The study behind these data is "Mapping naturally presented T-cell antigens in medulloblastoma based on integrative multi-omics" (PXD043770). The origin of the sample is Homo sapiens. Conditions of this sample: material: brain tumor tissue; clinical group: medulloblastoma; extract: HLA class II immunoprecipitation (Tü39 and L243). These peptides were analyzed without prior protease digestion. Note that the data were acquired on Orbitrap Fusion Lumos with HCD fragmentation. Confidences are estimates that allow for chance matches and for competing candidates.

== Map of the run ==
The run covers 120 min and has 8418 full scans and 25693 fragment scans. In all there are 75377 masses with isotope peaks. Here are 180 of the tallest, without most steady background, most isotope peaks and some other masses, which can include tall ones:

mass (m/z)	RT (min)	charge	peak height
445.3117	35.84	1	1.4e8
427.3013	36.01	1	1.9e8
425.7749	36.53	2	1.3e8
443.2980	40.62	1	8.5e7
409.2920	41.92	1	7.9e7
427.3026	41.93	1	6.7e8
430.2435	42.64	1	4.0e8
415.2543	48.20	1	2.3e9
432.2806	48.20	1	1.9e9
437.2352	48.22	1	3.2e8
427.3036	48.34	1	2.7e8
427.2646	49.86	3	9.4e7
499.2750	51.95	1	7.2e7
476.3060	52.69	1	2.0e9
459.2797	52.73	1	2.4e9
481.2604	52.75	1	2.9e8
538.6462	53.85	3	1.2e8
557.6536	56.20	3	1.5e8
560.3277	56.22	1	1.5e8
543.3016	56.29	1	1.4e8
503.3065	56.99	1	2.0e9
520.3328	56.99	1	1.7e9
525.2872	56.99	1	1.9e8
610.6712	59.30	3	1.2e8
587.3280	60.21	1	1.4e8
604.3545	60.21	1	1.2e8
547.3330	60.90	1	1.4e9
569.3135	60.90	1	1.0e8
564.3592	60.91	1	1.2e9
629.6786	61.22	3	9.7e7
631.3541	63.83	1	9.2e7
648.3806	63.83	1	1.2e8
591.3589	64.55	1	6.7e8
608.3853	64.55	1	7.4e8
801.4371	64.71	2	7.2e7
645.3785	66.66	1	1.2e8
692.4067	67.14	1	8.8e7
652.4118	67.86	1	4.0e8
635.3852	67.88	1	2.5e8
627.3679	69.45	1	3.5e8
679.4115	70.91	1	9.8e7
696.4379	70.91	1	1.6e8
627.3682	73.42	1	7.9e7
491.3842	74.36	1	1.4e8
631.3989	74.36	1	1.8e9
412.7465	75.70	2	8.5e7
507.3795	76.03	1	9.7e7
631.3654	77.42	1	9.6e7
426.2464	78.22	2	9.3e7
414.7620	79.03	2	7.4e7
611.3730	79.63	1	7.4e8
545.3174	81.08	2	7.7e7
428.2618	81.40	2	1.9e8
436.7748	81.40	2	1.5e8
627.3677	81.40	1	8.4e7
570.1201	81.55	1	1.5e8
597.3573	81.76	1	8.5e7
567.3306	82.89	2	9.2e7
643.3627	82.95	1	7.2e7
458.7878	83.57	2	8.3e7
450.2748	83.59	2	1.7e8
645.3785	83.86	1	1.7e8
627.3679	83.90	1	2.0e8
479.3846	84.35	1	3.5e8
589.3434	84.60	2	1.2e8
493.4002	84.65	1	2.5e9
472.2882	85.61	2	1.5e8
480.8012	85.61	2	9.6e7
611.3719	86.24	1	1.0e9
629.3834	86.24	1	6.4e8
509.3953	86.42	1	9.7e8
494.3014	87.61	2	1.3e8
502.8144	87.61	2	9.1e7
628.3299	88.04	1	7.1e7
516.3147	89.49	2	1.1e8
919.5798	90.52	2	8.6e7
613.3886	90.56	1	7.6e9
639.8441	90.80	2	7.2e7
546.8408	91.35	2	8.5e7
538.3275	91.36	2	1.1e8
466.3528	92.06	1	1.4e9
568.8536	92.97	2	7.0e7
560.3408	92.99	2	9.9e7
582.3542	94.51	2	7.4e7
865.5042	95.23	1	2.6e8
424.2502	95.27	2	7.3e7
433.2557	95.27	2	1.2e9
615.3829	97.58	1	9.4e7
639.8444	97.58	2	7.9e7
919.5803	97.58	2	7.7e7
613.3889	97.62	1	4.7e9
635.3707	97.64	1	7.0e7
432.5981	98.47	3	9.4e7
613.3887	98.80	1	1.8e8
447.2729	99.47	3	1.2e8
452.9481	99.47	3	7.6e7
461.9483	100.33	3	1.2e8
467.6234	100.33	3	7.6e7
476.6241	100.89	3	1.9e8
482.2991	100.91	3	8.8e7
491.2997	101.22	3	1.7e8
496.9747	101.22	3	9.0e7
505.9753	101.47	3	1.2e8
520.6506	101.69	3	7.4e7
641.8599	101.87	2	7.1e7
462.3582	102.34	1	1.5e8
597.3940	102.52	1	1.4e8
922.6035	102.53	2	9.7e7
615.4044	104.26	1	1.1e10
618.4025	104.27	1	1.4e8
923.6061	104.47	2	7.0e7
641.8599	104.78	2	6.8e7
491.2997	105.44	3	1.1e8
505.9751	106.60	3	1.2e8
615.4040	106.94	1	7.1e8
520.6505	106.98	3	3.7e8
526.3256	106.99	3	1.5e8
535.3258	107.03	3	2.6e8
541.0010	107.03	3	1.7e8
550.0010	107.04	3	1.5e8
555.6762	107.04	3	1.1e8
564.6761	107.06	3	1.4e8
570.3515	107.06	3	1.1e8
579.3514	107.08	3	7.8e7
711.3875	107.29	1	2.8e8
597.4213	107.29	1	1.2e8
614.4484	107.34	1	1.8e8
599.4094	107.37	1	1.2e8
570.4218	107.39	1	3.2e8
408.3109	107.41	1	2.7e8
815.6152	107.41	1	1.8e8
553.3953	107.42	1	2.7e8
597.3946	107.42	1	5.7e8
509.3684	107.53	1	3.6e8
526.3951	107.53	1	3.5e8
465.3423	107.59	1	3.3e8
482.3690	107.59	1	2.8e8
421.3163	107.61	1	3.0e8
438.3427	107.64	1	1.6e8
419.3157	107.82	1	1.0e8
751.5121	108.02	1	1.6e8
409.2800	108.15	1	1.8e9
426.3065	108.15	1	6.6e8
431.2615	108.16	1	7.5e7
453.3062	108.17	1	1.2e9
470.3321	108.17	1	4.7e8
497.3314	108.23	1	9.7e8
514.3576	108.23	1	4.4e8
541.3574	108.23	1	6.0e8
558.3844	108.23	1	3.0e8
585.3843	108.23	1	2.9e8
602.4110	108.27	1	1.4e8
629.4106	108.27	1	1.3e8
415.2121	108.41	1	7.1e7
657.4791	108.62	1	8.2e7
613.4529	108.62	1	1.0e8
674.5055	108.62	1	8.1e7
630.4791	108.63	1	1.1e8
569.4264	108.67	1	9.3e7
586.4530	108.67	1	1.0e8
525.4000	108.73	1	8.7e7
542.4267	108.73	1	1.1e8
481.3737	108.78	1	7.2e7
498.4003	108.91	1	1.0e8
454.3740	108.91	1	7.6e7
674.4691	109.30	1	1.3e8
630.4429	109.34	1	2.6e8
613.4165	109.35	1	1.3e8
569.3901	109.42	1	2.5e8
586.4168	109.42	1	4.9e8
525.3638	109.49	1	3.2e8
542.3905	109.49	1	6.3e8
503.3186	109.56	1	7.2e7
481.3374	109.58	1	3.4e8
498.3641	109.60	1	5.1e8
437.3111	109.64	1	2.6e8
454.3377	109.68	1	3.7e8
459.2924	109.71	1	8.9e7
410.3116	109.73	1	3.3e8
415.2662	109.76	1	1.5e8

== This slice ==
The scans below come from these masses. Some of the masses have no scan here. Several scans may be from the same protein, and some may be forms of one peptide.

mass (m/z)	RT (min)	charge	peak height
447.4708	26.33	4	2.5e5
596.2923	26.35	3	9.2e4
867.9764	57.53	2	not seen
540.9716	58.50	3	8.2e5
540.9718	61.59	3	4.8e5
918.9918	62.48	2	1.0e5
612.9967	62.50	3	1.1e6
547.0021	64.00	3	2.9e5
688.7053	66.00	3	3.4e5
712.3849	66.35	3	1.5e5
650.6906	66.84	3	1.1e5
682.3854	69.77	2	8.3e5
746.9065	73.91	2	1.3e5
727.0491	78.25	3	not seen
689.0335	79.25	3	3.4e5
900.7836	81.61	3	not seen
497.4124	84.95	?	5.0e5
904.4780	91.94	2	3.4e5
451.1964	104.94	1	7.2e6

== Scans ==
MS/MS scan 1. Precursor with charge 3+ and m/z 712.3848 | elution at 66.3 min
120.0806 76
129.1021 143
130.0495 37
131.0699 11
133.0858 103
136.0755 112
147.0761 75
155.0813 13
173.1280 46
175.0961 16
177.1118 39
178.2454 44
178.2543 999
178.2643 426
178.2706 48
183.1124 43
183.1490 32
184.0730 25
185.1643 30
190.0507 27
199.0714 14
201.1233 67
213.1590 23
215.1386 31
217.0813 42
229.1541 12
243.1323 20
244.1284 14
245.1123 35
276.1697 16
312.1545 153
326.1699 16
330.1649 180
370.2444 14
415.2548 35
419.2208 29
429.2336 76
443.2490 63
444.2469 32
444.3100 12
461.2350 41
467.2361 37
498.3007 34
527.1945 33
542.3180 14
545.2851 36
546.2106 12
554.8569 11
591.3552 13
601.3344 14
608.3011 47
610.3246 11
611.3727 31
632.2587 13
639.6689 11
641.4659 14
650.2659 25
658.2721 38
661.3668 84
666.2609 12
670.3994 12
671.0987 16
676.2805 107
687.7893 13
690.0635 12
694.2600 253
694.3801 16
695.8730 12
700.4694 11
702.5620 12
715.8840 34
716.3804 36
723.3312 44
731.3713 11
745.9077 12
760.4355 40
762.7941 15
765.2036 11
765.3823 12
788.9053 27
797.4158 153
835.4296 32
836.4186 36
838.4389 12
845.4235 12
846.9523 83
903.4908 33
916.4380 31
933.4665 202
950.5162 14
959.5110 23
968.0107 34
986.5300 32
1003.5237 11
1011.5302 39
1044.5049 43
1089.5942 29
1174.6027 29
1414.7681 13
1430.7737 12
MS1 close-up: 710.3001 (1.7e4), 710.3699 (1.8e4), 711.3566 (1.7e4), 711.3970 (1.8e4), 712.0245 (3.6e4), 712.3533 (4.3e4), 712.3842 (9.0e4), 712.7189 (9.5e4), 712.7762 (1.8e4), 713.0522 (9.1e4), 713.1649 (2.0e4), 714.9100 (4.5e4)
First choice: ISELVYGAKLQPLDFKENA
Reliability: almost certain
Source protein: Antithrombin-III (SERPINC1, P01008)
Interpreted peaks: 120.0806 -> Imm-F, 136.0755 -> Imm-Y, 173.1280 -> a2, 183.1124 -> b2-H2O, 201.1233 -> b2, 312.1545 -> b3-H2O, 326.1699 -> int. PLD, 330.1649 -> b3, 370.2444 -> int. KLQ, 415.2548 -> a4, 429.2336 -> int. SELV, 443.2490 -> b4, 461.2350 -> y4, 467.2361 -> y8 2+, 542.3180 -> b5, 601.3344 -> int. PLDFK, 608.3011 -> y5, 715.8840 -> y13 2+, 716.3804 -> y13 2+ 13C, 723.3312 -> y6, 788.9053 -> y14-NH3 2+, 797.4158 -> y14 2+, 836.4186 -> y7, 838.4389 -> y15-NH3 2+, 846.9523 -> y15 2+, 903.4908 -> y16 2+, 916.4380 -> y8-NH3, 933.4665 -> y8, 968.0107 -> y17 2+, 1011.5302 -> y18 2+, 1044.5049 -> y9-NH3, 1174.6027 -> y10, 1430.7737 -> y13

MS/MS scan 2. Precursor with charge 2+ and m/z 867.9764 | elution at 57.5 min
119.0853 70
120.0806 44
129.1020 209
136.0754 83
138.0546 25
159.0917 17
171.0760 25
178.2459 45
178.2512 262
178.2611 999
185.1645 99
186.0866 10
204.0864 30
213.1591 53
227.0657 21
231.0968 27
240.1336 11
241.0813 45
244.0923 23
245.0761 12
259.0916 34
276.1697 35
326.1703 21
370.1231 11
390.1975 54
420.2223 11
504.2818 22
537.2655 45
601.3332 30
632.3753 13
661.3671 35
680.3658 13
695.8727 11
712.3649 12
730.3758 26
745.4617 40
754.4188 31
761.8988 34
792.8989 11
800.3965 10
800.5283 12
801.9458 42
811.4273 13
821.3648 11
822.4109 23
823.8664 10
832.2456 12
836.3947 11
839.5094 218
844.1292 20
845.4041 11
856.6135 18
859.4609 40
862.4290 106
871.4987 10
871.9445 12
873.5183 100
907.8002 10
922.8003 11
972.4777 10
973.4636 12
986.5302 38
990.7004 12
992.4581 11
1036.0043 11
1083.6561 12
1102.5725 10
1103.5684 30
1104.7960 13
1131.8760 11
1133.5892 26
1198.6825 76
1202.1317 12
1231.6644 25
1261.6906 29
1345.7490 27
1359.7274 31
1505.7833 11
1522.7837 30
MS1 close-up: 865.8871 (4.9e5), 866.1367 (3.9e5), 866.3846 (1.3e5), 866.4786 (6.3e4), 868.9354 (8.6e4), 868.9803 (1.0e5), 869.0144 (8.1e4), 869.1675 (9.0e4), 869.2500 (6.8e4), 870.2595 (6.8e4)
First choice: LVYGAKLQPLDFKEN
Reliability: almost certain
Source protein: Antithrombin-III (SERPINC1, P01008)
Interpreted peaks: 120.0806 -> Imm-F, 136.0754 -> Imm-Y, 185.1645 -> a2, 213.1591 -> b2, 244.0923 -> y2-H2O, 245.0761 -> y2-NH3, 326.1703 -> int. PLD, 390.1975 -> y3, 420.2223 -> int. YGAK, 504.2818 -> b5, 537.2655 -> y4, 601.3332 -> int. PLDFK, 632.3753 -> b6, 680.3658 -> y12 2+, 730.3758 -> int. PLDFKE, 745.4617 -> b7, 761.8988 -> y13 2+, 801.9458 -> b14 2+, 811.4273 -> y14 2+, 845.4041 -> y7-NH3, 859.4609 -> precursor-NH3 2+, 862.4290 -> y7, 873.5183 -> b8, 972.4777 -> y8-H2O, 973.4636 -> y8-NH3, 1083.6561 -> b10, 1103.5684 -> y9, 1198.6825 -> b11, 1231.6644 -> y10, 1345.7490 -> b12, 1359.7274 -> y12, 1522.7837 -> y13

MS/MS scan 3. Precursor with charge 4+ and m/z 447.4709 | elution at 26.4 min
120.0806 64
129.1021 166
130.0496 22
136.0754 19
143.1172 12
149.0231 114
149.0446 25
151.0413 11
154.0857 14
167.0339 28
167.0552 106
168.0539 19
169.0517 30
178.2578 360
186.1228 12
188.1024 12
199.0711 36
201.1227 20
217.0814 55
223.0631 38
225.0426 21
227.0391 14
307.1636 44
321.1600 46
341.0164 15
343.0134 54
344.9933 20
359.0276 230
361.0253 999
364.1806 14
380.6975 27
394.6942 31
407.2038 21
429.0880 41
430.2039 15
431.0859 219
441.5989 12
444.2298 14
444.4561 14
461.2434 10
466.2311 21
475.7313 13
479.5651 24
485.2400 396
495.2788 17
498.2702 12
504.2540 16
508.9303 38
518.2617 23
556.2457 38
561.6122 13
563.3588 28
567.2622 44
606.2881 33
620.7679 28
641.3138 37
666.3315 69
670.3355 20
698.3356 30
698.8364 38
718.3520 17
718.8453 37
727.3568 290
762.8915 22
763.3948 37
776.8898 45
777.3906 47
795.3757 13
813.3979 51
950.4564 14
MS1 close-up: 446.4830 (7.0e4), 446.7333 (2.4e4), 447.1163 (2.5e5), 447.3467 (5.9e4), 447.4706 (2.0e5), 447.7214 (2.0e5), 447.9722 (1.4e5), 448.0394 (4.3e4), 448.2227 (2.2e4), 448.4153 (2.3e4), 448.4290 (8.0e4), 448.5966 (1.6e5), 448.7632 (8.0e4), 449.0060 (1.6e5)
First choice: GGKNFHFVHRSADVES
Reliability: highly likely
Source protein: Delta-1-pyrroline-5-carboxylate dehydrogenase, mitochondrial (ALDH4A1, P30038)
Interpreted peaks: 120.0806 -> Imm-F, 217.0814 -> y2-H2O, 321.1600 -> b6 2+, 394.6942 -> b7 2+, 430.2039 -> int. RSAD, 444.2298 -> b8 2+, 485.2400 -> b13 3+, 504.2540 -> b5, 518.2617 -> b14 3+, 641.3138 -> b6, 718.3520 -> b13-H2O 2+, 718.8453 -> b13-NH3 2+, 727.3568 -> b13 2+, 776.8898 -> b14 2+, 777.3906 -> b14 2+ 13C

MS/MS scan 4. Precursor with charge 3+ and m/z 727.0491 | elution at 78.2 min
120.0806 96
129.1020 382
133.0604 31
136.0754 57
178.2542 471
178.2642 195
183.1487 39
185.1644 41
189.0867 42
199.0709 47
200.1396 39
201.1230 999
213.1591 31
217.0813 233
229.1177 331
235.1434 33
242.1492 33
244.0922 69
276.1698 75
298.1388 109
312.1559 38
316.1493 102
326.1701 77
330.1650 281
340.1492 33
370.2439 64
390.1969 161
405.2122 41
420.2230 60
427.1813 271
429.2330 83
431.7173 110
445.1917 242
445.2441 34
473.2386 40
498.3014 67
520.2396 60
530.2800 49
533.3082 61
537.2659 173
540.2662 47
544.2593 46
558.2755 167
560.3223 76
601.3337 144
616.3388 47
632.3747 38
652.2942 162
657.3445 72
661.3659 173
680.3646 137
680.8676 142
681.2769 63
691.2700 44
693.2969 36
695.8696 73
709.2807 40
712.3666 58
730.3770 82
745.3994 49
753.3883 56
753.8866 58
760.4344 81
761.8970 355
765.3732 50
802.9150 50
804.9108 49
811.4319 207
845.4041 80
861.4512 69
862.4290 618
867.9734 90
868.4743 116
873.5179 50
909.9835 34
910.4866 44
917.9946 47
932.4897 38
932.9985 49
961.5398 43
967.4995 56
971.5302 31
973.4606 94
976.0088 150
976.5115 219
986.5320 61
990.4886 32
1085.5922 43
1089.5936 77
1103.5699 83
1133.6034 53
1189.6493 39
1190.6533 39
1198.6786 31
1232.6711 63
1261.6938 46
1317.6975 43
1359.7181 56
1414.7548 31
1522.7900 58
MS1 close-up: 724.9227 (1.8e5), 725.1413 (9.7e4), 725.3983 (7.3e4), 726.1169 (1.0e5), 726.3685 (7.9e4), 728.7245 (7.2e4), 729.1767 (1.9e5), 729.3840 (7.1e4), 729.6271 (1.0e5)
Relative to scan 2, this peptide measures about 444.19 Da heavier. The peaks in common include that scan's y4, y7, y9, y12, y12 2+, y13, y13 2+ and y14 2+. Shifted by that mass: that scan's b2 to 657.3445 (b6 here), b7 to 1189.6493 (b11 here), b8 to 1317.6975 (b12 here).
First choice: DISELVYGAKLQPLDFKEN
Reliability: almost certain
Source protein: Antithrombin-III (SERPINC1, P01008)
Interpreted peaks: 120.0806 -> Imm-F, 133.0604 -> y1, 136.0754 -> Imm-Y, 185.1644 -> int. LV-CO, 189.0867 -> int. SE-CO, 199.0709 -> int. SE-H2O, 200.1396 -> int. AK, 201.1230 -> a2, 213.1591 -> int. LV, 217.0813 -> int. SE, 229.1177 -> b2, 242.1492 -> int. LQ, 244.0922 -> y2-H2O, 276.1698 -> int. FK, 298.1388 -> b3-H2O, 312.1559 -> int. ISE-H2O, 316.1493 -> b3, 326.1701 -> int. PLD, 330.1650 -> int. ISE, 370.2439 -> int. KLQ, 390.1969 -> y3, 405.2122 -> int. FKE, 420.2230 -> int. YGAK, 427.1813 -> b4-H2O, 429.2330 -> int. SELV, 431.7173 -> y7 2+, 445.1917 -> b4, 473.2386 -> int. PLDF, 520.2396 -> y4-NH3, 530.2800 -> a5, 537.2659 -> y4, 540.2662 -> b5-H2O, 558.2755 -> b5, 601.3337 -> int. PLDFK, 616.3388 -> y10 2+, 652.2942 -> y5, 657.3445 -> b6, 680.3646 -> y12 2+, 680.8676 -> y12 2+ 13C, 730.3770 -> int. PLDFKE, 753.3883 -> y13-NH3 2+, 753.8866 -> y13-NH3 2+ 13C, 761.8970 -> y13 2+, 765.3732 -> y6, 802.9150 -> y14-NH3 2+, 811.4319 -> y14 2+, 845.4041 -> y7-NH3, 862.4290 -> y7, 867.9734 -> y15 2+, 868.4743 -> y15 2+ 13C, 932.4897 -> y16 2+, 932.9985 -> y16 2+ 13C, 967.4995 -> y17-NH3 2+, 973.4606 -> y8-NH3, 976.0088 -> y17 2+, 976.5115 -> y17 2+ 13C, 990.4886 -> y8, 1103.5699 -> y9, 1189.6493 -> b11, 1190.6533 -> b11 13C, 1317.6975 -> b12, 1359.7181 -> y12, 1414.7548 -> b13, 1522.7900 -> y13

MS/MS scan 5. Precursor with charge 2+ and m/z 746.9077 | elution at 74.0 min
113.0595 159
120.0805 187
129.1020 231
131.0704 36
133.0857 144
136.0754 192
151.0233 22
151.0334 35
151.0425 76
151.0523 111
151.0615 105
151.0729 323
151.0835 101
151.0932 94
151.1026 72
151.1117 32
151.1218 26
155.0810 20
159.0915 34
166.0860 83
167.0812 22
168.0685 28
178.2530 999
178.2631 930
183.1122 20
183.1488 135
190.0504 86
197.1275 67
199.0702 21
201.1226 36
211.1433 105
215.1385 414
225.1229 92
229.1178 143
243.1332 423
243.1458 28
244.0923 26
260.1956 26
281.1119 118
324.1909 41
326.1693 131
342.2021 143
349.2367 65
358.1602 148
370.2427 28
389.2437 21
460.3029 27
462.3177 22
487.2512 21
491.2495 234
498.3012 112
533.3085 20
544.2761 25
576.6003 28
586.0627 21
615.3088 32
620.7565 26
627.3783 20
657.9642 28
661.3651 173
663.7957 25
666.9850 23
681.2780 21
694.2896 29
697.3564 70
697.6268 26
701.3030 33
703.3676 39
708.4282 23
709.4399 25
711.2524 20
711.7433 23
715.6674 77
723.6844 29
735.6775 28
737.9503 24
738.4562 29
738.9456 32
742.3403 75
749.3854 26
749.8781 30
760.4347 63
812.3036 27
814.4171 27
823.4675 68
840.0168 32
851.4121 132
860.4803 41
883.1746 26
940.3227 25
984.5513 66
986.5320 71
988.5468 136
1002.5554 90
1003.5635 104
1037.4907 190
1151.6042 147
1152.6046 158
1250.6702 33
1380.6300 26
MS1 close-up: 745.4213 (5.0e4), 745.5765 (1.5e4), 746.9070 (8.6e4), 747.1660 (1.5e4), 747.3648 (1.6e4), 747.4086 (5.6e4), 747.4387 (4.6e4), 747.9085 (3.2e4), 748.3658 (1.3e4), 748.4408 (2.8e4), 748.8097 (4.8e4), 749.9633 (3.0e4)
First choice: ELVYGAKLQPLDF
Reliability: almost certain
Source protein: Antithrombin-III (SERPINC1, P01008)
Interpreted peaks: 120.0805 -> Imm-F, 136.0754 -> Imm-Y, 166.0860 -> y1, 215.1385 -> a2, 225.1229 -> b2-H2O, 243.1332 -> b2, 281.1119 -> y2, 324.1909 -> b3-H2O, 326.1693 -> int. PLD, 342.2021 -> b3, 370.2427 -> int. KLQ, 487.2512 -> b4-H2O, 491.2495 -> y4, 544.2761 -> b5-H2O, 615.3088 -> b6-H2O, 860.4803 -> y7, 984.5513 -> b9-H2O, 988.5468 -> y9, 1002.5554 -> b9, 1003.5635 -> b9 13C, 1151.6042 -> y10, 1152.6046 -> y10 13C, 1250.6702 -> y11

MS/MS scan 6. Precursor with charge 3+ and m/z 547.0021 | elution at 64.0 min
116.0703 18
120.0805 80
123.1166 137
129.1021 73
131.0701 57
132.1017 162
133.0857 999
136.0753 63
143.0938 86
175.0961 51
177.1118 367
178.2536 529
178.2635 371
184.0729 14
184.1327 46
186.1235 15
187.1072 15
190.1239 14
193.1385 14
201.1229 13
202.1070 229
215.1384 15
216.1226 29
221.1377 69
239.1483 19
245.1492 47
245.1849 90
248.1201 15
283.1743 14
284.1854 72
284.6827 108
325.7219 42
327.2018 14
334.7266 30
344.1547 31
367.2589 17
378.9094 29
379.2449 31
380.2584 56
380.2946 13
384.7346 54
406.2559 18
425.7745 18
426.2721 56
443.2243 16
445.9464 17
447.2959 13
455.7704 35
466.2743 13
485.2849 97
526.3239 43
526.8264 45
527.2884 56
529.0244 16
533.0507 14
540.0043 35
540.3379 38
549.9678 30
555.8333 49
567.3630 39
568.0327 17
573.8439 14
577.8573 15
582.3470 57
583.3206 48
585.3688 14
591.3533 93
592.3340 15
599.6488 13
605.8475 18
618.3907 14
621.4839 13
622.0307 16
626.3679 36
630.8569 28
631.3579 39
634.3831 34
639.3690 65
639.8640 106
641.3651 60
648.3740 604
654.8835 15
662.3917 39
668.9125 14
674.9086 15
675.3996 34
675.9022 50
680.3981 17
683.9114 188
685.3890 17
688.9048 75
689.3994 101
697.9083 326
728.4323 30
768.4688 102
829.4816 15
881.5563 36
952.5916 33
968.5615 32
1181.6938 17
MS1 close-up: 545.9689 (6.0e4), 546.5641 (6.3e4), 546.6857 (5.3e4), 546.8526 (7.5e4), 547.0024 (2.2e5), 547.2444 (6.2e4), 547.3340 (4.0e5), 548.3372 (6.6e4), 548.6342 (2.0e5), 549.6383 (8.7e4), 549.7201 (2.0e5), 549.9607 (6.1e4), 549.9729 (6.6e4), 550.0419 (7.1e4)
First choice: ERIQKILATGANVIL
Reliability: almost certain
Source protein: T-complex protein 1 subunit alpha (TCP1, P17987)
Interpreted peaks: 132.1017 -> y1, 245.1849 -> y2, 327.2018 -> int. NVI, 344.1547 -> int. TGAN, 384.7346 -> b6 2+, 527.2884 -> b4, 555.8333 -> b10 2+, 582.3470 -> b11-H2O 2+, 591.3533 -> b11 2+, 639.3690 -> b12-H2O 2+, 639.8640 -> b12-NH3 2+, 648.3740 -> b12 2+, 668.9125 -> y13-NH3 2+, 688.9048 -> b13-H2O 2+, 689.3994 -> b13-NH3 2+, 697.9083 -> b13 2+, 768.4688 -> b6, 881.5563 -> b7, 952.5916 -> b8, 1181.6938 -> b11

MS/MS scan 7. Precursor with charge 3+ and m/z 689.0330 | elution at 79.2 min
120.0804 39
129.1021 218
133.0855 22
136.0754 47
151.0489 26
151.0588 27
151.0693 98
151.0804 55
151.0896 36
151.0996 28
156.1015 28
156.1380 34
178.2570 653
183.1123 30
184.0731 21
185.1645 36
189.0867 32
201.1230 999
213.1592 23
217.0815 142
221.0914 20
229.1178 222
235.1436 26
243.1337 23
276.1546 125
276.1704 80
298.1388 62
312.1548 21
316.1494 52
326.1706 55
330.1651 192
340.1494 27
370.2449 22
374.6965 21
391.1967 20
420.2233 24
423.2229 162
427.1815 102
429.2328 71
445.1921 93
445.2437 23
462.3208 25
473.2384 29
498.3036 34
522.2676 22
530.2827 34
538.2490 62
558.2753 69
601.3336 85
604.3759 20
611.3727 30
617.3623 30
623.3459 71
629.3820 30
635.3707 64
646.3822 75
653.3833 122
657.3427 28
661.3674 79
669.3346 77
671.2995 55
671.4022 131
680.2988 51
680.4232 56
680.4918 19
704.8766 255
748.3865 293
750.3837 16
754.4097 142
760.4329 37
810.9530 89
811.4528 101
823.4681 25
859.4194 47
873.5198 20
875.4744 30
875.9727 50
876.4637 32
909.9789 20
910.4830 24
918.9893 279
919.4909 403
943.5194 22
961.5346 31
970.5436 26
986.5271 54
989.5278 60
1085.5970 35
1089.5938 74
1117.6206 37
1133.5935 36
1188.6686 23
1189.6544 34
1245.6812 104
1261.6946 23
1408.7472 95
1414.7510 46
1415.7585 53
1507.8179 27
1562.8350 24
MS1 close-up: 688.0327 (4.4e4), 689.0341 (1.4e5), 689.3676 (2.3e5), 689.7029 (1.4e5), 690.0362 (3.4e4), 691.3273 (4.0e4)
Against scan 4, the neutral mass is about 114.05 Da lighter. Recurring here: that scan's b2, b3, b4, b5, b6, b11 and b13. Moved by the same mass, divided by the ion's charge: scan 4's y3 to 276.1546 (y2 here), y4 to 423.2229 (y3 here), y5 to 538.2490 (y4 here), y7 to 748.3865 (y6 here), y7 2+ to 374.6965 (y6 2+ here).
First choice: DISELVYGAKLQPLDFKE
Reliability: almost certain
Source protein: Antithrombin-III (SERPINC1, P01008)
Interpreted peaks: 120.0804 -> Imm-F, 136.0754 -> Imm-Y, 185.1645 -> int. LV-CO, 189.0867 -> int. SE-CO, 201.1230 -> a2, 213.1592 -> int. LV, 217.0815 -> int. SE, 221.0914 -> int. YG, 229.1178 -> b2, 243.1337 -> int. EL, 276.1546 -> y2, 276.1704 -> int. FK, 298.1388 -> b3-H2O, 312.1548 -> int. ISE-H2O, 316.1494 -> b3, 326.1706 -> y5 2+, 330.1651 -> int. ISE, 370.2449 -> int. KLQ, 374.6965 -> y6 2+, 391.1967 -> int. DFK, 420.2233 -> int. YGAK, 423.2229 -> y3, 427.1815 -> b4-H2O, 429.2328 -> int. SELV, 445.1921 -> b4, 473.2384 -> int. PLDF, 530.2827 -> a5, 538.2490 -> y4, 558.2753 -> b5, 601.3336 -> int. PLDFK, 623.3459 -> y11 2+, 657.3427 -> b6, 704.8766 -> y12 2+, 748.3865 -> y6, 754.4097 -> y13 2+, 810.9530 -> y14 2+, 811.4528 -> y14 2+ 13C, 859.4194 -> b8-H2O, 875.4744 -> y15 2+, 875.9727 -> y15 2+ 13C, 909.9789 -> y16-H2O 2+, 910.4830 -> y16-NH3 2+, 918.9893 -> y16 2+, 919.4909 -> y16 2+ 13C, 989.5278 -> y8, 1117.6206 -> y9, 1188.6686 -> y10, 1189.6544 -> b11, 1245.6812 -> y11, 1408.7472 -> y12, 1414.7510 -> b13, 1415.7585 -> b13 13C, 1507.8179 -> y13

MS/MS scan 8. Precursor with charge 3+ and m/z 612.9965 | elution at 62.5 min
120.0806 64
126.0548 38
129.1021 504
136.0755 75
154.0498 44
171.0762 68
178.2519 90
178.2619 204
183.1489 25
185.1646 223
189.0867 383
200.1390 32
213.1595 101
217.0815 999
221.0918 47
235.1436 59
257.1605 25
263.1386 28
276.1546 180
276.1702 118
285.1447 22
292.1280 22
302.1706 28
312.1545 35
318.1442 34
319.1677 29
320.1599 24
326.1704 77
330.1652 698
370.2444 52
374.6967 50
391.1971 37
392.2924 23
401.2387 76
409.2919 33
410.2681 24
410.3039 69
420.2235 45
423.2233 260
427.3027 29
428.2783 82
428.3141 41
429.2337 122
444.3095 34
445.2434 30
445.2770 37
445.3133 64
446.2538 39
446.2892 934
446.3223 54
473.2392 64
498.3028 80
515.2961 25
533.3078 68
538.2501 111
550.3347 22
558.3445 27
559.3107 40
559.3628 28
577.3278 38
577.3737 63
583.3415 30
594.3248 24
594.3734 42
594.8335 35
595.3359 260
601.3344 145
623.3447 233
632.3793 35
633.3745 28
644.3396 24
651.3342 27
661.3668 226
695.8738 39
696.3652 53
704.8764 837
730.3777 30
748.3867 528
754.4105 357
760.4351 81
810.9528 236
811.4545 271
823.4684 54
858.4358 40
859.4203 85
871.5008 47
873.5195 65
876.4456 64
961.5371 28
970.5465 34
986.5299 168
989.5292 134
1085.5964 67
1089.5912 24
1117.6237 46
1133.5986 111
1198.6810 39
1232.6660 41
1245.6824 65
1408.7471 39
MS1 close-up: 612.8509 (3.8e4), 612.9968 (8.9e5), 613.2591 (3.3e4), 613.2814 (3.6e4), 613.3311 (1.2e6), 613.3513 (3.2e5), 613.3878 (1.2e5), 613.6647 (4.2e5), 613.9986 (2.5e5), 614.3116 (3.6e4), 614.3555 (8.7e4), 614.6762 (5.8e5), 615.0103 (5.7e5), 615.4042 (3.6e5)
Relative to scan 7, this peptide measures about 228.11 Da lighter. Shared peaks include that scan's y8, y9, y11, y11 2+, y12, y12 2+, y13 2+ and y14 2+. Moved by the same mass: that scan's b4 to 217.0815 (b2 here), b5 to 330.1652 (b3 here), b6 to 429.2337 (b4 here), b11 to 961.5371 (b9 here).
First choice: SELVYGAKLQPLDFKE
Reliability: almost certain
Source protein: Antithrombin-III (SERPINC1, P01008)
Interpreted peaks: 120.0806 -> Imm-F, 136.0755 -> Imm-Y, 185.1646 -> int. LV-CO, 189.0867 -> a2, 200.1390 -> int. AK, 213.1595 -> int. LV, 217.0815 -> b2, 221.0918 -> int. YG, 235.1436 -> int. VY-CO, 257.1605 -> int. GAK, 263.1386 -> int. VY, 276.1546 -> y2, 276.1702 -> int. FK, 292.1280 -> int. YGA, 302.1706 -> a3, 312.1545 -> b3-H2O, 320.1599 -> int. VYG, 326.1704 -> y5 2+, 330.1652 -> b3, 370.2444 -> int. KLQ, 374.6967 -> y6 2+, 391.1971 -> int. DFK, 401.2387 -> a4, 420.2235 -> int. YGAK, 423.2233 -> y3, 429.2337 -> b4, 473.2392 -> int. PLDF, 538.2501 -> y4, 559.3107 -> y9 2+, 594.8335 -> y10 2+, 601.3344 -> int. PLDFK, 623.3447 -> y11 2+, 651.3342 -> y5, 695.8738 -> y12-H2O 2+, 696.3652 -> y12-NH3 2+, 704.8764 -> y12 2+, 730.3777 -> y6-H2O, 748.3867 -> y6, 754.4105 -> y13 2+, 810.9528 -> y14 2+, 811.4545 -> y14 2+ 13C, 858.4358 -> y7-H2O, 859.4203 -> y7-NH3, 876.4456 -> y7, 961.5371 -> b9, 989.5292 -> y8, 1089.5912 -> b10, 1117.6237 -> y9, 1245.6824 -> y11, 1408.7471 -> y12

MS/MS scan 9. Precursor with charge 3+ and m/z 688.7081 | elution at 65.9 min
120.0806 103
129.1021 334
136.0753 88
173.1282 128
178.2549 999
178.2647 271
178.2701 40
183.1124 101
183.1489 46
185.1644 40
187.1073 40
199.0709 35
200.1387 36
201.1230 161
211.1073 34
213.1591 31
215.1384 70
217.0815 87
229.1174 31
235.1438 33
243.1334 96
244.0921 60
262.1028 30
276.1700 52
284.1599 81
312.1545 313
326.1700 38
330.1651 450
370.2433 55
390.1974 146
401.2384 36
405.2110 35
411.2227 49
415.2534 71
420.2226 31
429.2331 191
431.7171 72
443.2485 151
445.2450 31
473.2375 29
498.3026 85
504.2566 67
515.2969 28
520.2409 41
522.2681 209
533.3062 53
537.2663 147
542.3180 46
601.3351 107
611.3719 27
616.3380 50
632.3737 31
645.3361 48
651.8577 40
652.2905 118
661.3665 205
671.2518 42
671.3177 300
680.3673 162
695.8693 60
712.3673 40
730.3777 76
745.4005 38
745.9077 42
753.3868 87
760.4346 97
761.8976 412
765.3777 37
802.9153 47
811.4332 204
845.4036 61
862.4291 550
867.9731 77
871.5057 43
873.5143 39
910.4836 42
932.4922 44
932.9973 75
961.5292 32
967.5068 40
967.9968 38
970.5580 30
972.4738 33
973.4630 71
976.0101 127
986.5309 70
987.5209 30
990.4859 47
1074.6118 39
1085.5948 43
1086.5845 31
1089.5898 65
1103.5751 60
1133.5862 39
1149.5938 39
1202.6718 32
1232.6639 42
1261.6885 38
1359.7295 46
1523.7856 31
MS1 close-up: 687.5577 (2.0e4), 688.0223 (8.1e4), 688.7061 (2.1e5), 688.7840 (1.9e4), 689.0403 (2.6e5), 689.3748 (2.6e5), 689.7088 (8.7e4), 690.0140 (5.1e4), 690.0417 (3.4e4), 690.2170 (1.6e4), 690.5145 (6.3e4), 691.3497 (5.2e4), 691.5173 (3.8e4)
Relative to scan 1, the neutral mass is about 71.03 Da lighter. The peaks in common include that scan's b2, b3, b4 and b5. Shifted by that mass: scan 1's y4 to 390.1974 (y3 here), y5 to 537.2663 (y4 here), y6 to 652.2905 (y5 here), y7 to 765.3777 (y6 here), y8 to 862.4291 (y7 here).
First choice: ISELVYGAKLQPLDFKEN
Reliability: almost certain
Source protein: Antithrombin-III (SERPINC1, P01008)
Interpreted peaks: 120.0806 -> Imm-F, 136.0753 -> Imm-Y, 173.1282 -> a2, 183.1124 -> b2-H2O, 185.1644 -> int. LV-CO, 199.0709 -> int. SE-H2O, 200.1387 -> int. AK, 201.1230 -> b2, 213.1591 -> int. LV, 215.1384 -> int. EL-CO, 217.0815 -> int. SE, 229.1174 -> int. LD, 243.1334 -> int. EL, 244.0921 -> y2-H2O, 262.1028 -> y2, 276.1700 -> int. FK, 312.1545 -> b3-H2O, 326.1700 -> int. PLD, 330.1651 -> b3, 370.2433 -> int. KLQ, 390.1974 -> y3, 405.2110 -> int. FKE, 415.2534 -> a4, 420.2226 -> int. YGAK, 429.2331 -> int. SELV, 431.7171 -> y7 2+, 443.2485 -> b4, 473.2375 -> int. PLDF, 520.2409 -> y4-NH3, 537.2663 -> y4, 542.3180 -> b5, 601.3351 -> int. PLDFK, 616.3380 -> y10 2+, 651.8577 -> y11 2+, 652.2905 -> y5, 680.3673 -> y12 2+, 730.3777 -> int. PLDFKE, 753.3868 -> y13-NH3 2+, 761.8976 -> y13 2+, 765.3777 -> y6, 802.9153 -> y14-NH3 2+, 811.4332 -> y14 2+, 845.4036 -> y7-NH3, 862.4291 -> y7, 867.9731 -> y15 2+, 932.4922 -> y16 2+, 932.9973 -> y16 2+ 13C, 961.5292 -> b9, 967.5068 -> y17-NH3 2+, 972.4738 -> y8-H2O, 973.4630 -> y8-NH3, 976.0101 -> y17 2+, 990.4859 -> y8, 1074.6118 -> b10, 1103.5751 -> y9, 1202.6718 -> b11, 1359.7295 -> y12

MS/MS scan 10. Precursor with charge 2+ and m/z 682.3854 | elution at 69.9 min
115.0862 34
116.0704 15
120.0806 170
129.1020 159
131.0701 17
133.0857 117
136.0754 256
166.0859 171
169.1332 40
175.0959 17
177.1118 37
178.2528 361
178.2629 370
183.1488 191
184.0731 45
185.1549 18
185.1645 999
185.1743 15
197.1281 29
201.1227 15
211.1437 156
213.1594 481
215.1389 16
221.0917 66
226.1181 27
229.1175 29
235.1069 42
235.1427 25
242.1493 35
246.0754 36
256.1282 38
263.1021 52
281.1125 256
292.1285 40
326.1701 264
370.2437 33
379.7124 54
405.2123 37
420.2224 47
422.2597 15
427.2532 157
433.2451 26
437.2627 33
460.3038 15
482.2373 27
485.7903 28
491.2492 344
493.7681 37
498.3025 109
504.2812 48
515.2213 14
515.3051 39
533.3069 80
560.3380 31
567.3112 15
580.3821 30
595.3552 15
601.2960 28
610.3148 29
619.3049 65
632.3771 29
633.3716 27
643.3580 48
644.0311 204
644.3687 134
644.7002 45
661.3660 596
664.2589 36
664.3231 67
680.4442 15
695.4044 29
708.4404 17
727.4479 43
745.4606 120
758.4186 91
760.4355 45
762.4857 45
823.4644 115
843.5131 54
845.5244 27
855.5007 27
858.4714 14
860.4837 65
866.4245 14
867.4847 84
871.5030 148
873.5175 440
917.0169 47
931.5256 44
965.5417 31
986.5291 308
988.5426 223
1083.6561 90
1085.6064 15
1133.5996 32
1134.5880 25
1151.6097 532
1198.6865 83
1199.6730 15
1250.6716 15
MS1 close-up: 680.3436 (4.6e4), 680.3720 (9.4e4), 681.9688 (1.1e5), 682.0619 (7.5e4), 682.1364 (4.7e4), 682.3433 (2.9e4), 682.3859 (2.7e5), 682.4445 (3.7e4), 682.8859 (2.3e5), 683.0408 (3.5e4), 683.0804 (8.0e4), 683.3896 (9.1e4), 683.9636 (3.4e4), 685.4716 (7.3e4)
Relative to scan 5, this peptide measures about 129.04 Da lighter. The peaks in common include scan 5's y1, y2, y4, y7, y9, y10 and y11. Moved by the same mass: scan 5's b3 to 213.1594 (b2 here), b9 to 873.5175 (b8 here).
First choice: LVYGAKLQPLDF
Reliability: almost certain
Source protein: Antithrombin-III (SERPINC1, P01008)
Interpreted peaks: 120.0806 -> Imm-F, 136.0754 -> Imm-Y, 166.0859 -> y1, 183.1488 -> int. PL-CO, 185.1645 -> a2, 201.1227 -> int. LD-CO, 211.1437 -> int. PL, 213.1594 -> b2, 221.0917 -> int. YG, 226.1181 -> int. QP, 229.1175 -> int. LD, 242.1493 -> int. LQ, 263.1021 -> y2-H2O, 281.1125 -> y2, 292.1285 -> int. YGA, 326.1701 -> int. PLD, 370.2437 -> int. KLQ, 420.2224 -> int. YGAK, 433.2451 -> b4, 437.2627 -> b8 2+, 485.7903 -> b9 2+, 491.2492 -> y4, 504.2812 -> b5, 601.2960 -> y5-H2O, 619.3049 -> y5, 632.3771 -> b6, 727.4479 -> b7-H2O, 745.4606 -> b7, 845.5244 -> a8, 855.5007 -> b8-H2O, 860.4837 -> y7, 873.5175 -> b8, 931.5256 -> y8, 988.5426 -> y9, 1083.6561 -> b10, 1133.5996 -> y10-H2O, 1134.5880 -> y10-NH3, 1151.6097 -> y10, 1198.6865 -> b11, 1250.6716 -> y11

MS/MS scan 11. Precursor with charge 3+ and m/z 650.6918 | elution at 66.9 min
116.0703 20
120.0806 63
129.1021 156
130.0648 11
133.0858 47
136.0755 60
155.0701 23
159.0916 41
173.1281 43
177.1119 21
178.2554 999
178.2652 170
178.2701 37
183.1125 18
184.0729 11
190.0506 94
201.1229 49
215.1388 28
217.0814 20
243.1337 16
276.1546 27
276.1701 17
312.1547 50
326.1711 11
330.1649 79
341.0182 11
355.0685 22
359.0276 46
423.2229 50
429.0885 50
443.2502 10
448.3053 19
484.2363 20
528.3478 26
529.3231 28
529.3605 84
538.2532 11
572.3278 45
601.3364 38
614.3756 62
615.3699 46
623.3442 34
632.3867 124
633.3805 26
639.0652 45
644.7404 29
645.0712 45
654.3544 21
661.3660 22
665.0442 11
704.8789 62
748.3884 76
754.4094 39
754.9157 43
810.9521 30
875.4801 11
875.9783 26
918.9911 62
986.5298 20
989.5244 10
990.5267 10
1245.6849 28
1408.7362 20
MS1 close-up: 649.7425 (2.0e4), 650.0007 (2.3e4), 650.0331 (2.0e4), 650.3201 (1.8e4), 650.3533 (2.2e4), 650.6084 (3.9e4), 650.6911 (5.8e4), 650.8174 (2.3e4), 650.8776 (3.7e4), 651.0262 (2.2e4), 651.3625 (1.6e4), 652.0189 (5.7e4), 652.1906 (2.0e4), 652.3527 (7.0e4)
Compared with scan 8, this peptide measures about 113.09 Da heavier. Recurring here: that scan's y6, y8, y11, y11 2+, y12, y12 2+, y13 2+ and y14 2+. Moved by the same mass: scan 8's b2 to 330.1649 (b3 here), b3 to 443.2502 (b4 here).
First choice: ISELVYGAKLQPLDFKE
Reliability: almost certain
Source protein: Antithrombin-III (SERPINC1, P01008)
Interpreted peaks: 120.0806 -> Imm-F, 136.0755 -> Imm-Y, 173.1281 -> a2, 183.1125 -> b2-H2O, 201.1229 -> b2, 276.1546 -> y2, 312.1547 -> b3-H2O, 326.1711 -> y5 2+, 330.1649 -> b3, 423.2229 -> y3, 443.2502 -> b4, 538.2532 -> y4, 601.3364 -> int. PLDFK, 623.3442 -> y11 2+, 704.8789 -> y12 2+, 748.3884 -> y6, 754.4094 -> y13 2+, 754.9157 -> y13 2+ 13C, 810.9521 -> y14 2+, 875.4801 -> y15 2+, 918.9911 -> y16 2+, 989.5244 -> y8, 990.5267 -> y8 13C, 1245.6849 -> y11, 1408.7362 -> y12

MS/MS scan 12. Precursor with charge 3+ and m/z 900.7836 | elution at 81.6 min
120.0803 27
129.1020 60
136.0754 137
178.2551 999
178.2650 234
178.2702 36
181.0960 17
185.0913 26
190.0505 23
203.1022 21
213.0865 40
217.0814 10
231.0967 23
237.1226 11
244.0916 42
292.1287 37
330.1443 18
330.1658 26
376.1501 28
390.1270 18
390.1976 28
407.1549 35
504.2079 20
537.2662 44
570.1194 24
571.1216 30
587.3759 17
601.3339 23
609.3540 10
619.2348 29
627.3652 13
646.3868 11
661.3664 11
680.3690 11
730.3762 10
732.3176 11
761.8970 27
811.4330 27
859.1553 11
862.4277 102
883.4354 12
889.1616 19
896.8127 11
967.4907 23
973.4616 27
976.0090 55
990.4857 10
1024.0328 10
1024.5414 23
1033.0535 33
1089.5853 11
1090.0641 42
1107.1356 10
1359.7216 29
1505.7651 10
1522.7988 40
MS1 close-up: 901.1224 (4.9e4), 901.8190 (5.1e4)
Against scan 4, this peptide measures about 521.20 Da heavier. The peaks in common include scan 4's y7, y8, y12, y12 2+, y13, y13 2+, y14 2+ and y17 2+.
First choice: ETYQDISELVYGAKLQPLDFKEN
Reliability: highly likely
Source protein: Antithrombin-III (SERPINC1, P01008)
Interpreted peaks: 120.0803 -> Imm-F, 136.0754 -> Imm-Y, 203.1022 -> a2, 213.0865 -> b2-H2O, 231.0967 -> b2, 244.0916 -> y2-H2O, 292.1287 -> int. YGA, 330.1658 -> int. ISE, 376.1501 -> b3-H2O, 390.1976 -> y3, 407.1549 -> int. YQD, 504.2079 -> b4-H2O, 537.2662 -> y4, 601.3339 -> int. PLDFK, 619.2348 -> b5-H2O, 680.3690 -> y12 2+, 730.3762 -> int. PLDFKE, 732.3176 -> b6-H2O, 761.8970 -> y13 2+, 811.4330 -> y14 2+, 862.4277 -> y7, 967.4907 -> y17-NH3 2+, 973.4616 -> y8-NH3, 976.0090 -> y17 2+, 990.4857 -> y8, 1024.0328 -> y18-NH3 2+, 1024.5414 -> y18-NH3 2+ 13C, 1090.0641 -> y19 2+, 1359.7216 -> y12, 1505.7651 -> y13-NH3, 1522.7988 -> y13

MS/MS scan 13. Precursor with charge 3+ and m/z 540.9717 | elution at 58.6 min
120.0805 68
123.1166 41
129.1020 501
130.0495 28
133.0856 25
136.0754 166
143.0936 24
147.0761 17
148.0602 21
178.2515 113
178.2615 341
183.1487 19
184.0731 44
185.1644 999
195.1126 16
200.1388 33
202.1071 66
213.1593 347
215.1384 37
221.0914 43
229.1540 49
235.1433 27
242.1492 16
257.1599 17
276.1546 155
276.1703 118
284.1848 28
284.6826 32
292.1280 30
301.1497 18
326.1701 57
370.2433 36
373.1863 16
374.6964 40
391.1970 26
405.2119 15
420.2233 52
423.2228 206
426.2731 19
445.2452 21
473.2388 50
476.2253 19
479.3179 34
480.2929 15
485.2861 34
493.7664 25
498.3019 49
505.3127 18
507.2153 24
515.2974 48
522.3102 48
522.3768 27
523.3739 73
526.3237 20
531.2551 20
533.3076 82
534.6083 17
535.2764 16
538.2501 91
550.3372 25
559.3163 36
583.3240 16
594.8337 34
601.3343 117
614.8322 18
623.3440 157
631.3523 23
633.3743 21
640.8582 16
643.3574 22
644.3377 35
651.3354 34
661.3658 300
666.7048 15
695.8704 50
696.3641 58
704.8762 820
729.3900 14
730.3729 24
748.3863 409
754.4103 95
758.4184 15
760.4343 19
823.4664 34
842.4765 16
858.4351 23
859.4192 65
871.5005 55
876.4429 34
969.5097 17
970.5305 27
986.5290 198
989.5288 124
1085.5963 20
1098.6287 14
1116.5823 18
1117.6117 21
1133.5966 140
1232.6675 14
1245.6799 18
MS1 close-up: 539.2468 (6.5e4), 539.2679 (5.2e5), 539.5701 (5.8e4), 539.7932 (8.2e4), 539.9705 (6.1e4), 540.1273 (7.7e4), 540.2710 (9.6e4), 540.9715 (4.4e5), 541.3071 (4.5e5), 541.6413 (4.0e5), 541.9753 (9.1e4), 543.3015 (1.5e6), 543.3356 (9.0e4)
Against scan 2, the neutral mass is about 114.04 Da lighter. The peaks in common include scan 2's b2. Moved by the same mass: scan 2's y3 to 276.1546 (y2 here), y4 to 423.2228 (y3 here), y7 to 748.3863 (y6 here), y9 to 989.5288 (y8 here), y12 to 1245.6799 (y11 here).
First choice: LVYGAKLQPLDFKE
Reliability: almost certain
Source protein: Antithrombin-III (SERPINC1, P01008)
Interpreted peaks: 120.0805 -> Imm-F, 130.0495 -> y1-H2O, 136.0754 -> Imm-Y, 148.0602 -> y1, 185.1644 -> a2, 200.1388 -> int. AK, 213.1593 -> b2, 221.0914 -> int. YG, 242.1492 -> int. LQ, 257.1599 -> int. GAK, 276.1546 -> y2, 276.1703 -> int. FK, 292.1280 -> int. YGA, 326.1701 -> y5 2+, 370.2433 -> int. KLQ, 374.6964 -> y6 2+, 391.1970 -> int. DFK, 405.2119 -> y3-H2O, 420.2233 -> int. YGAK, 423.2228 -> y3, 473.2388 -> int. PLDF, 538.2501 -> y4, 559.3163 -> y9 2+, 594.8337 -> y10 2+, 601.3343 -> int. PLDFK, 614.8322 -> y11-NH3 2+, 623.3440 -> y11 2+, 651.3354 -> y5, 695.8704 -> y12-H2O 2+, 696.3641 -> y12-NH3 2+, 704.8762 -> y12 2+, 730.3729 -> y6-H2O, 748.3863 -> y6, 754.4103 -> y13 2+, 858.4351 -> y7-H2O, 859.4192 -> y7-NH3, 876.4429 -> y7, 989.5288 -> y8, 1245.6799 -> y11

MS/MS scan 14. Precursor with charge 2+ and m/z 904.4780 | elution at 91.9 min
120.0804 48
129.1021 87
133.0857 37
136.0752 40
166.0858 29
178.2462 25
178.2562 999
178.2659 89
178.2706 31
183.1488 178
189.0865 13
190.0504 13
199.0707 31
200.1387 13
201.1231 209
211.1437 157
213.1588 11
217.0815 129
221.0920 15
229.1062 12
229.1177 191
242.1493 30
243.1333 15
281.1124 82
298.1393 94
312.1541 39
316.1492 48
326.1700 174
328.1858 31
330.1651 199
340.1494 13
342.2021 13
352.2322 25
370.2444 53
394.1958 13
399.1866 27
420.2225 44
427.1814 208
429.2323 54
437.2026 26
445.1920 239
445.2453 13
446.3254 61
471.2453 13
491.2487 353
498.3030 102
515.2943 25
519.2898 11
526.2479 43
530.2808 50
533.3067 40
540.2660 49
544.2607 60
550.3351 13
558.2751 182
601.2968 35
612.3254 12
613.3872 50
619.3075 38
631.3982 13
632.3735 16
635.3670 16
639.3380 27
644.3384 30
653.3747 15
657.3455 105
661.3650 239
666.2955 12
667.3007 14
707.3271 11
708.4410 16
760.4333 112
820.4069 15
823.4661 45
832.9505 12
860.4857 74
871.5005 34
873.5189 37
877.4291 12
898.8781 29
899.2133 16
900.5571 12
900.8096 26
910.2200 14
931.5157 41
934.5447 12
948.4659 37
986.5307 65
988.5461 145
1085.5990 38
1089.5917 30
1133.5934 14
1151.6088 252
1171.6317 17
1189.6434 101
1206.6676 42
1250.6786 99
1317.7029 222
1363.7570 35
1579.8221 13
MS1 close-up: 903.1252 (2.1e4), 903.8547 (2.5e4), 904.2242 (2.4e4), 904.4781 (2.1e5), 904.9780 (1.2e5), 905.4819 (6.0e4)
Against scan 7, the neutral mass is about 257.14 Da lighter. The peaks in common include that scan's b2, b3, b4, b5, b6 and b11. Shifted by that mass: that scan's y3 to 166.0858 (y1 here), y4 to 281.1124 (y2 here), y6 to 491.2487 (y4 here), y9 to 860.4857 (y7 here), y10 to 931.5157 (y8 here).
First choice: DISELVYGAKLQPLDF
Reliability: almost certain
Source protein: Antithrombin-III (SERPINC1, P01008)
Interpreted peaks: 120.0804 -> Imm-F, 136.0752 -> Imm-Y, 166.0858 -> y1, 183.1488 -> int. PL-CO, 189.0865 -> int. SE-CO, 199.0707 -> int. SE-H2O, 200.1387 -> int. AK, 201.1231 -> a2, 211.1437 -> int. PL, 213.1588 -> int. LV, 217.0815 -> int. SE, 221.0920 -> int. YG, 229.1177 -> b2, 242.1493 -> int. LQ, 243.1333 -> int. EL, 281.1124 -> y2, 298.1393 -> b3-H2O, 312.1541 -> int. ISE-H2O, 316.1492 -> b3, 326.1700 -> int. PLD, 330.1651 -> int. ISE, 342.2021 -> int. ELV, 370.2444 -> int. KLQ, 394.1958 -> y3, 420.2225 -> int. YGAK, 427.1814 -> b4-H2O, 429.2323 -> int. SELV, 445.1920 -> b4, 491.2487 -> y4, 530.2808 -> a5, 540.2660 -> b5-H2O, 558.2751 -> b5, 601.2968 -> y5-H2O, 619.3075 -> y5, 639.3380 -> b6-H2O, 657.3455 -> b6, 820.4069 -> b7, 860.4857 -> y7, 877.4291 -> b8, 931.5157 -> y8, 948.4659 -> b9, 988.5461 -> y9, 1133.5934 -> y10-H2O, 1151.6088 -> y10, 1171.6317 -> b11-H2O, 1189.6434 -> b11, 1250.6786 -> y11, 1317.7029 -> b12, 1363.7570 -> y12, 1579.8221 -> y14

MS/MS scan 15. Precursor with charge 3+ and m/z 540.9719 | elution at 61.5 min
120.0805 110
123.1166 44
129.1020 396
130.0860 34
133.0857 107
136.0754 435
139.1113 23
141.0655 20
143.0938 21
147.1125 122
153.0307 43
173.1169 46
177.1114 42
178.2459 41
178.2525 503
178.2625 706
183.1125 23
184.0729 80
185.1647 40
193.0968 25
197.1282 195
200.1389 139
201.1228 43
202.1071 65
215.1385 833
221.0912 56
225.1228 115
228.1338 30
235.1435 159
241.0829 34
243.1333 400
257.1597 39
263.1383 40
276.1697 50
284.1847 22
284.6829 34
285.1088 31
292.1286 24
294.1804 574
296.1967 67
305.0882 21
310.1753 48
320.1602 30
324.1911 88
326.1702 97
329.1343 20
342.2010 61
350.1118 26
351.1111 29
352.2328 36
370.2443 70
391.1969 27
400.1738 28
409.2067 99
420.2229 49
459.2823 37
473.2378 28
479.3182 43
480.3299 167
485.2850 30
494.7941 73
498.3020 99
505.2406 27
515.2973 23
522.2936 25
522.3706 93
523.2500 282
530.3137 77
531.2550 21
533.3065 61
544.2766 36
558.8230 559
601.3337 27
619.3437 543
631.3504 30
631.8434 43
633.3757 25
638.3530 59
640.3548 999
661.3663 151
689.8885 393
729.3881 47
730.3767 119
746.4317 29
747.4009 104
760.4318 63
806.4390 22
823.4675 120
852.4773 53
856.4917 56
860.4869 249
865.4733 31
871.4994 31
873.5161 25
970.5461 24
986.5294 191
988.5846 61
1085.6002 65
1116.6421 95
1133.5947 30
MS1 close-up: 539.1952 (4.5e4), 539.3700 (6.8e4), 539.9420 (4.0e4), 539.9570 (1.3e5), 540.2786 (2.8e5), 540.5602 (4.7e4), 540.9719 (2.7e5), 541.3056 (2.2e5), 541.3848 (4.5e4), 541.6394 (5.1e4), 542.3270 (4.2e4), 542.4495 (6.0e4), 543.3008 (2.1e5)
Against scan 5, the neutral mass is about 128.09 Da heavier. Shared peaks include that scan's b2 and b3. Shifted by that mass: scan 5's y1 to 294.1804 (y2 here), y2 to 409.2067 (y3 here), y4 to 619.3437 (y5 here), y7 to 988.5846 (y8 here), y9 to 1116.6421 (y10 here).
First choice: ELVYGAKLQPLDFK
Reliability: almost certain
Source protein: Antithrombin-III (SERPINC1, P01008)
Interpreted peaks: 120.0805 -> Imm-F, 129.1020 -> y1-H2O, 130.0860 -> y1-NH3, 136.0754 -> Imm-Y, 147.1125 -> y1, 193.0968 -> int. YG-CO, 200.1389 -> int. AK, 215.1385 -> a2, 221.0912 -> int. YG, 225.1228 -> b2-H2O, 235.1435 -> int. VY-CO, 243.1333 -> b2, 257.1597 -> int. GAK, 263.1383 -> int. VY, 276.1697 -> y2-H2O, 292.1286 -> int. YGA, 294.1804 -> y2, 310.1753 -> y5 2+, 320.1602 -> int. VYG, 324.1911 -> b3-H2O, 326.1702 -> int. PLD, 342.2010 -> b3, 370.2443 -> int. KLQ, 391.1969 -> y3-H2O, 409.2067 -> y3, 420.2229 -> int. YGAK, 473.2378 -> int. PLDF, 494.7941 -> y8 2+, 522.2936 -> y4, 530.3137 -> y9 2+, 544.2766 -> b5-H2O, 558.8230 -> y10 2+, 601.3337 -> y5-H2O, 619.3437 -> y5, 631.3504 -> y11-H2O 2+, 631.8434 -> y11-NH3 2+, 640.3548 -> y11 2+, 689.8885 -> y12 2+, 729.3881 -> y6-H2O, 730.3767 -> y6-NH3, 746.4317 -> y13 2+, 747.4009 -> y6, 856.4917 -> b8-H2O, 860.4869 -> y7, 988.5846 -> y8, 1116.6421 -> y10

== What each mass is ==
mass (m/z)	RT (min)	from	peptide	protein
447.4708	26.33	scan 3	GGKNFHFVHRSADVES	ALDH4A1
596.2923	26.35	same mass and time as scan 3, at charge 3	GGKNFHFVHRSADVES	ALDH4A1
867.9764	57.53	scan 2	LVYGAKLQPLDFKEN	SERPINC1
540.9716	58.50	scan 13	LVYGAKLQPLDFKE	SERPINC1
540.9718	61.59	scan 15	ELVYGAKLQPLDFK	SERPINC1
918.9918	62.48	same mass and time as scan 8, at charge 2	SELVYGAKLQPLDFKE	SERPINC1
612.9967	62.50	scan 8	SELVYGAKLQPLDFKE	SERPINC1
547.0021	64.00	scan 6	ERIQKILATGANVIL	TCP1
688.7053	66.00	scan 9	ISELVYGAKLQPLDFKEN	SERPINC1
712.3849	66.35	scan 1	ISELVYGAKLQPLDFKENA	SERPINC1
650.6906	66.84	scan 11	ISELVYGAKLQPLDFKE	SERPINC1
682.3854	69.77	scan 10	LVYGAKLQPLDF	SERPINC1
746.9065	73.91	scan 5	ELVYGAKLQPLDF	SERPINC1
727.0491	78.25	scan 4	DISELVYGAKLQPLDFKEN	SERPINC1
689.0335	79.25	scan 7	DISELVYGAKLQPLDFKE	SERPINC1
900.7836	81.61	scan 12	ETYQDISELVYGAKLQPLDFKEN	SERPINC1
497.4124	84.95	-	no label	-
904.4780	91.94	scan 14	DISELVYGAKLQPLDF	SERPINC1
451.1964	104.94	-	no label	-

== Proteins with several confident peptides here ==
- Scans 1, 2, 4, 5, 7, 8, 9, 10, 11, 12, 13, 14 and 15: 13 peptides of Antithrombin-III (SERPINC1, P01008). These scans cover residues 188-211 of its 464 residues.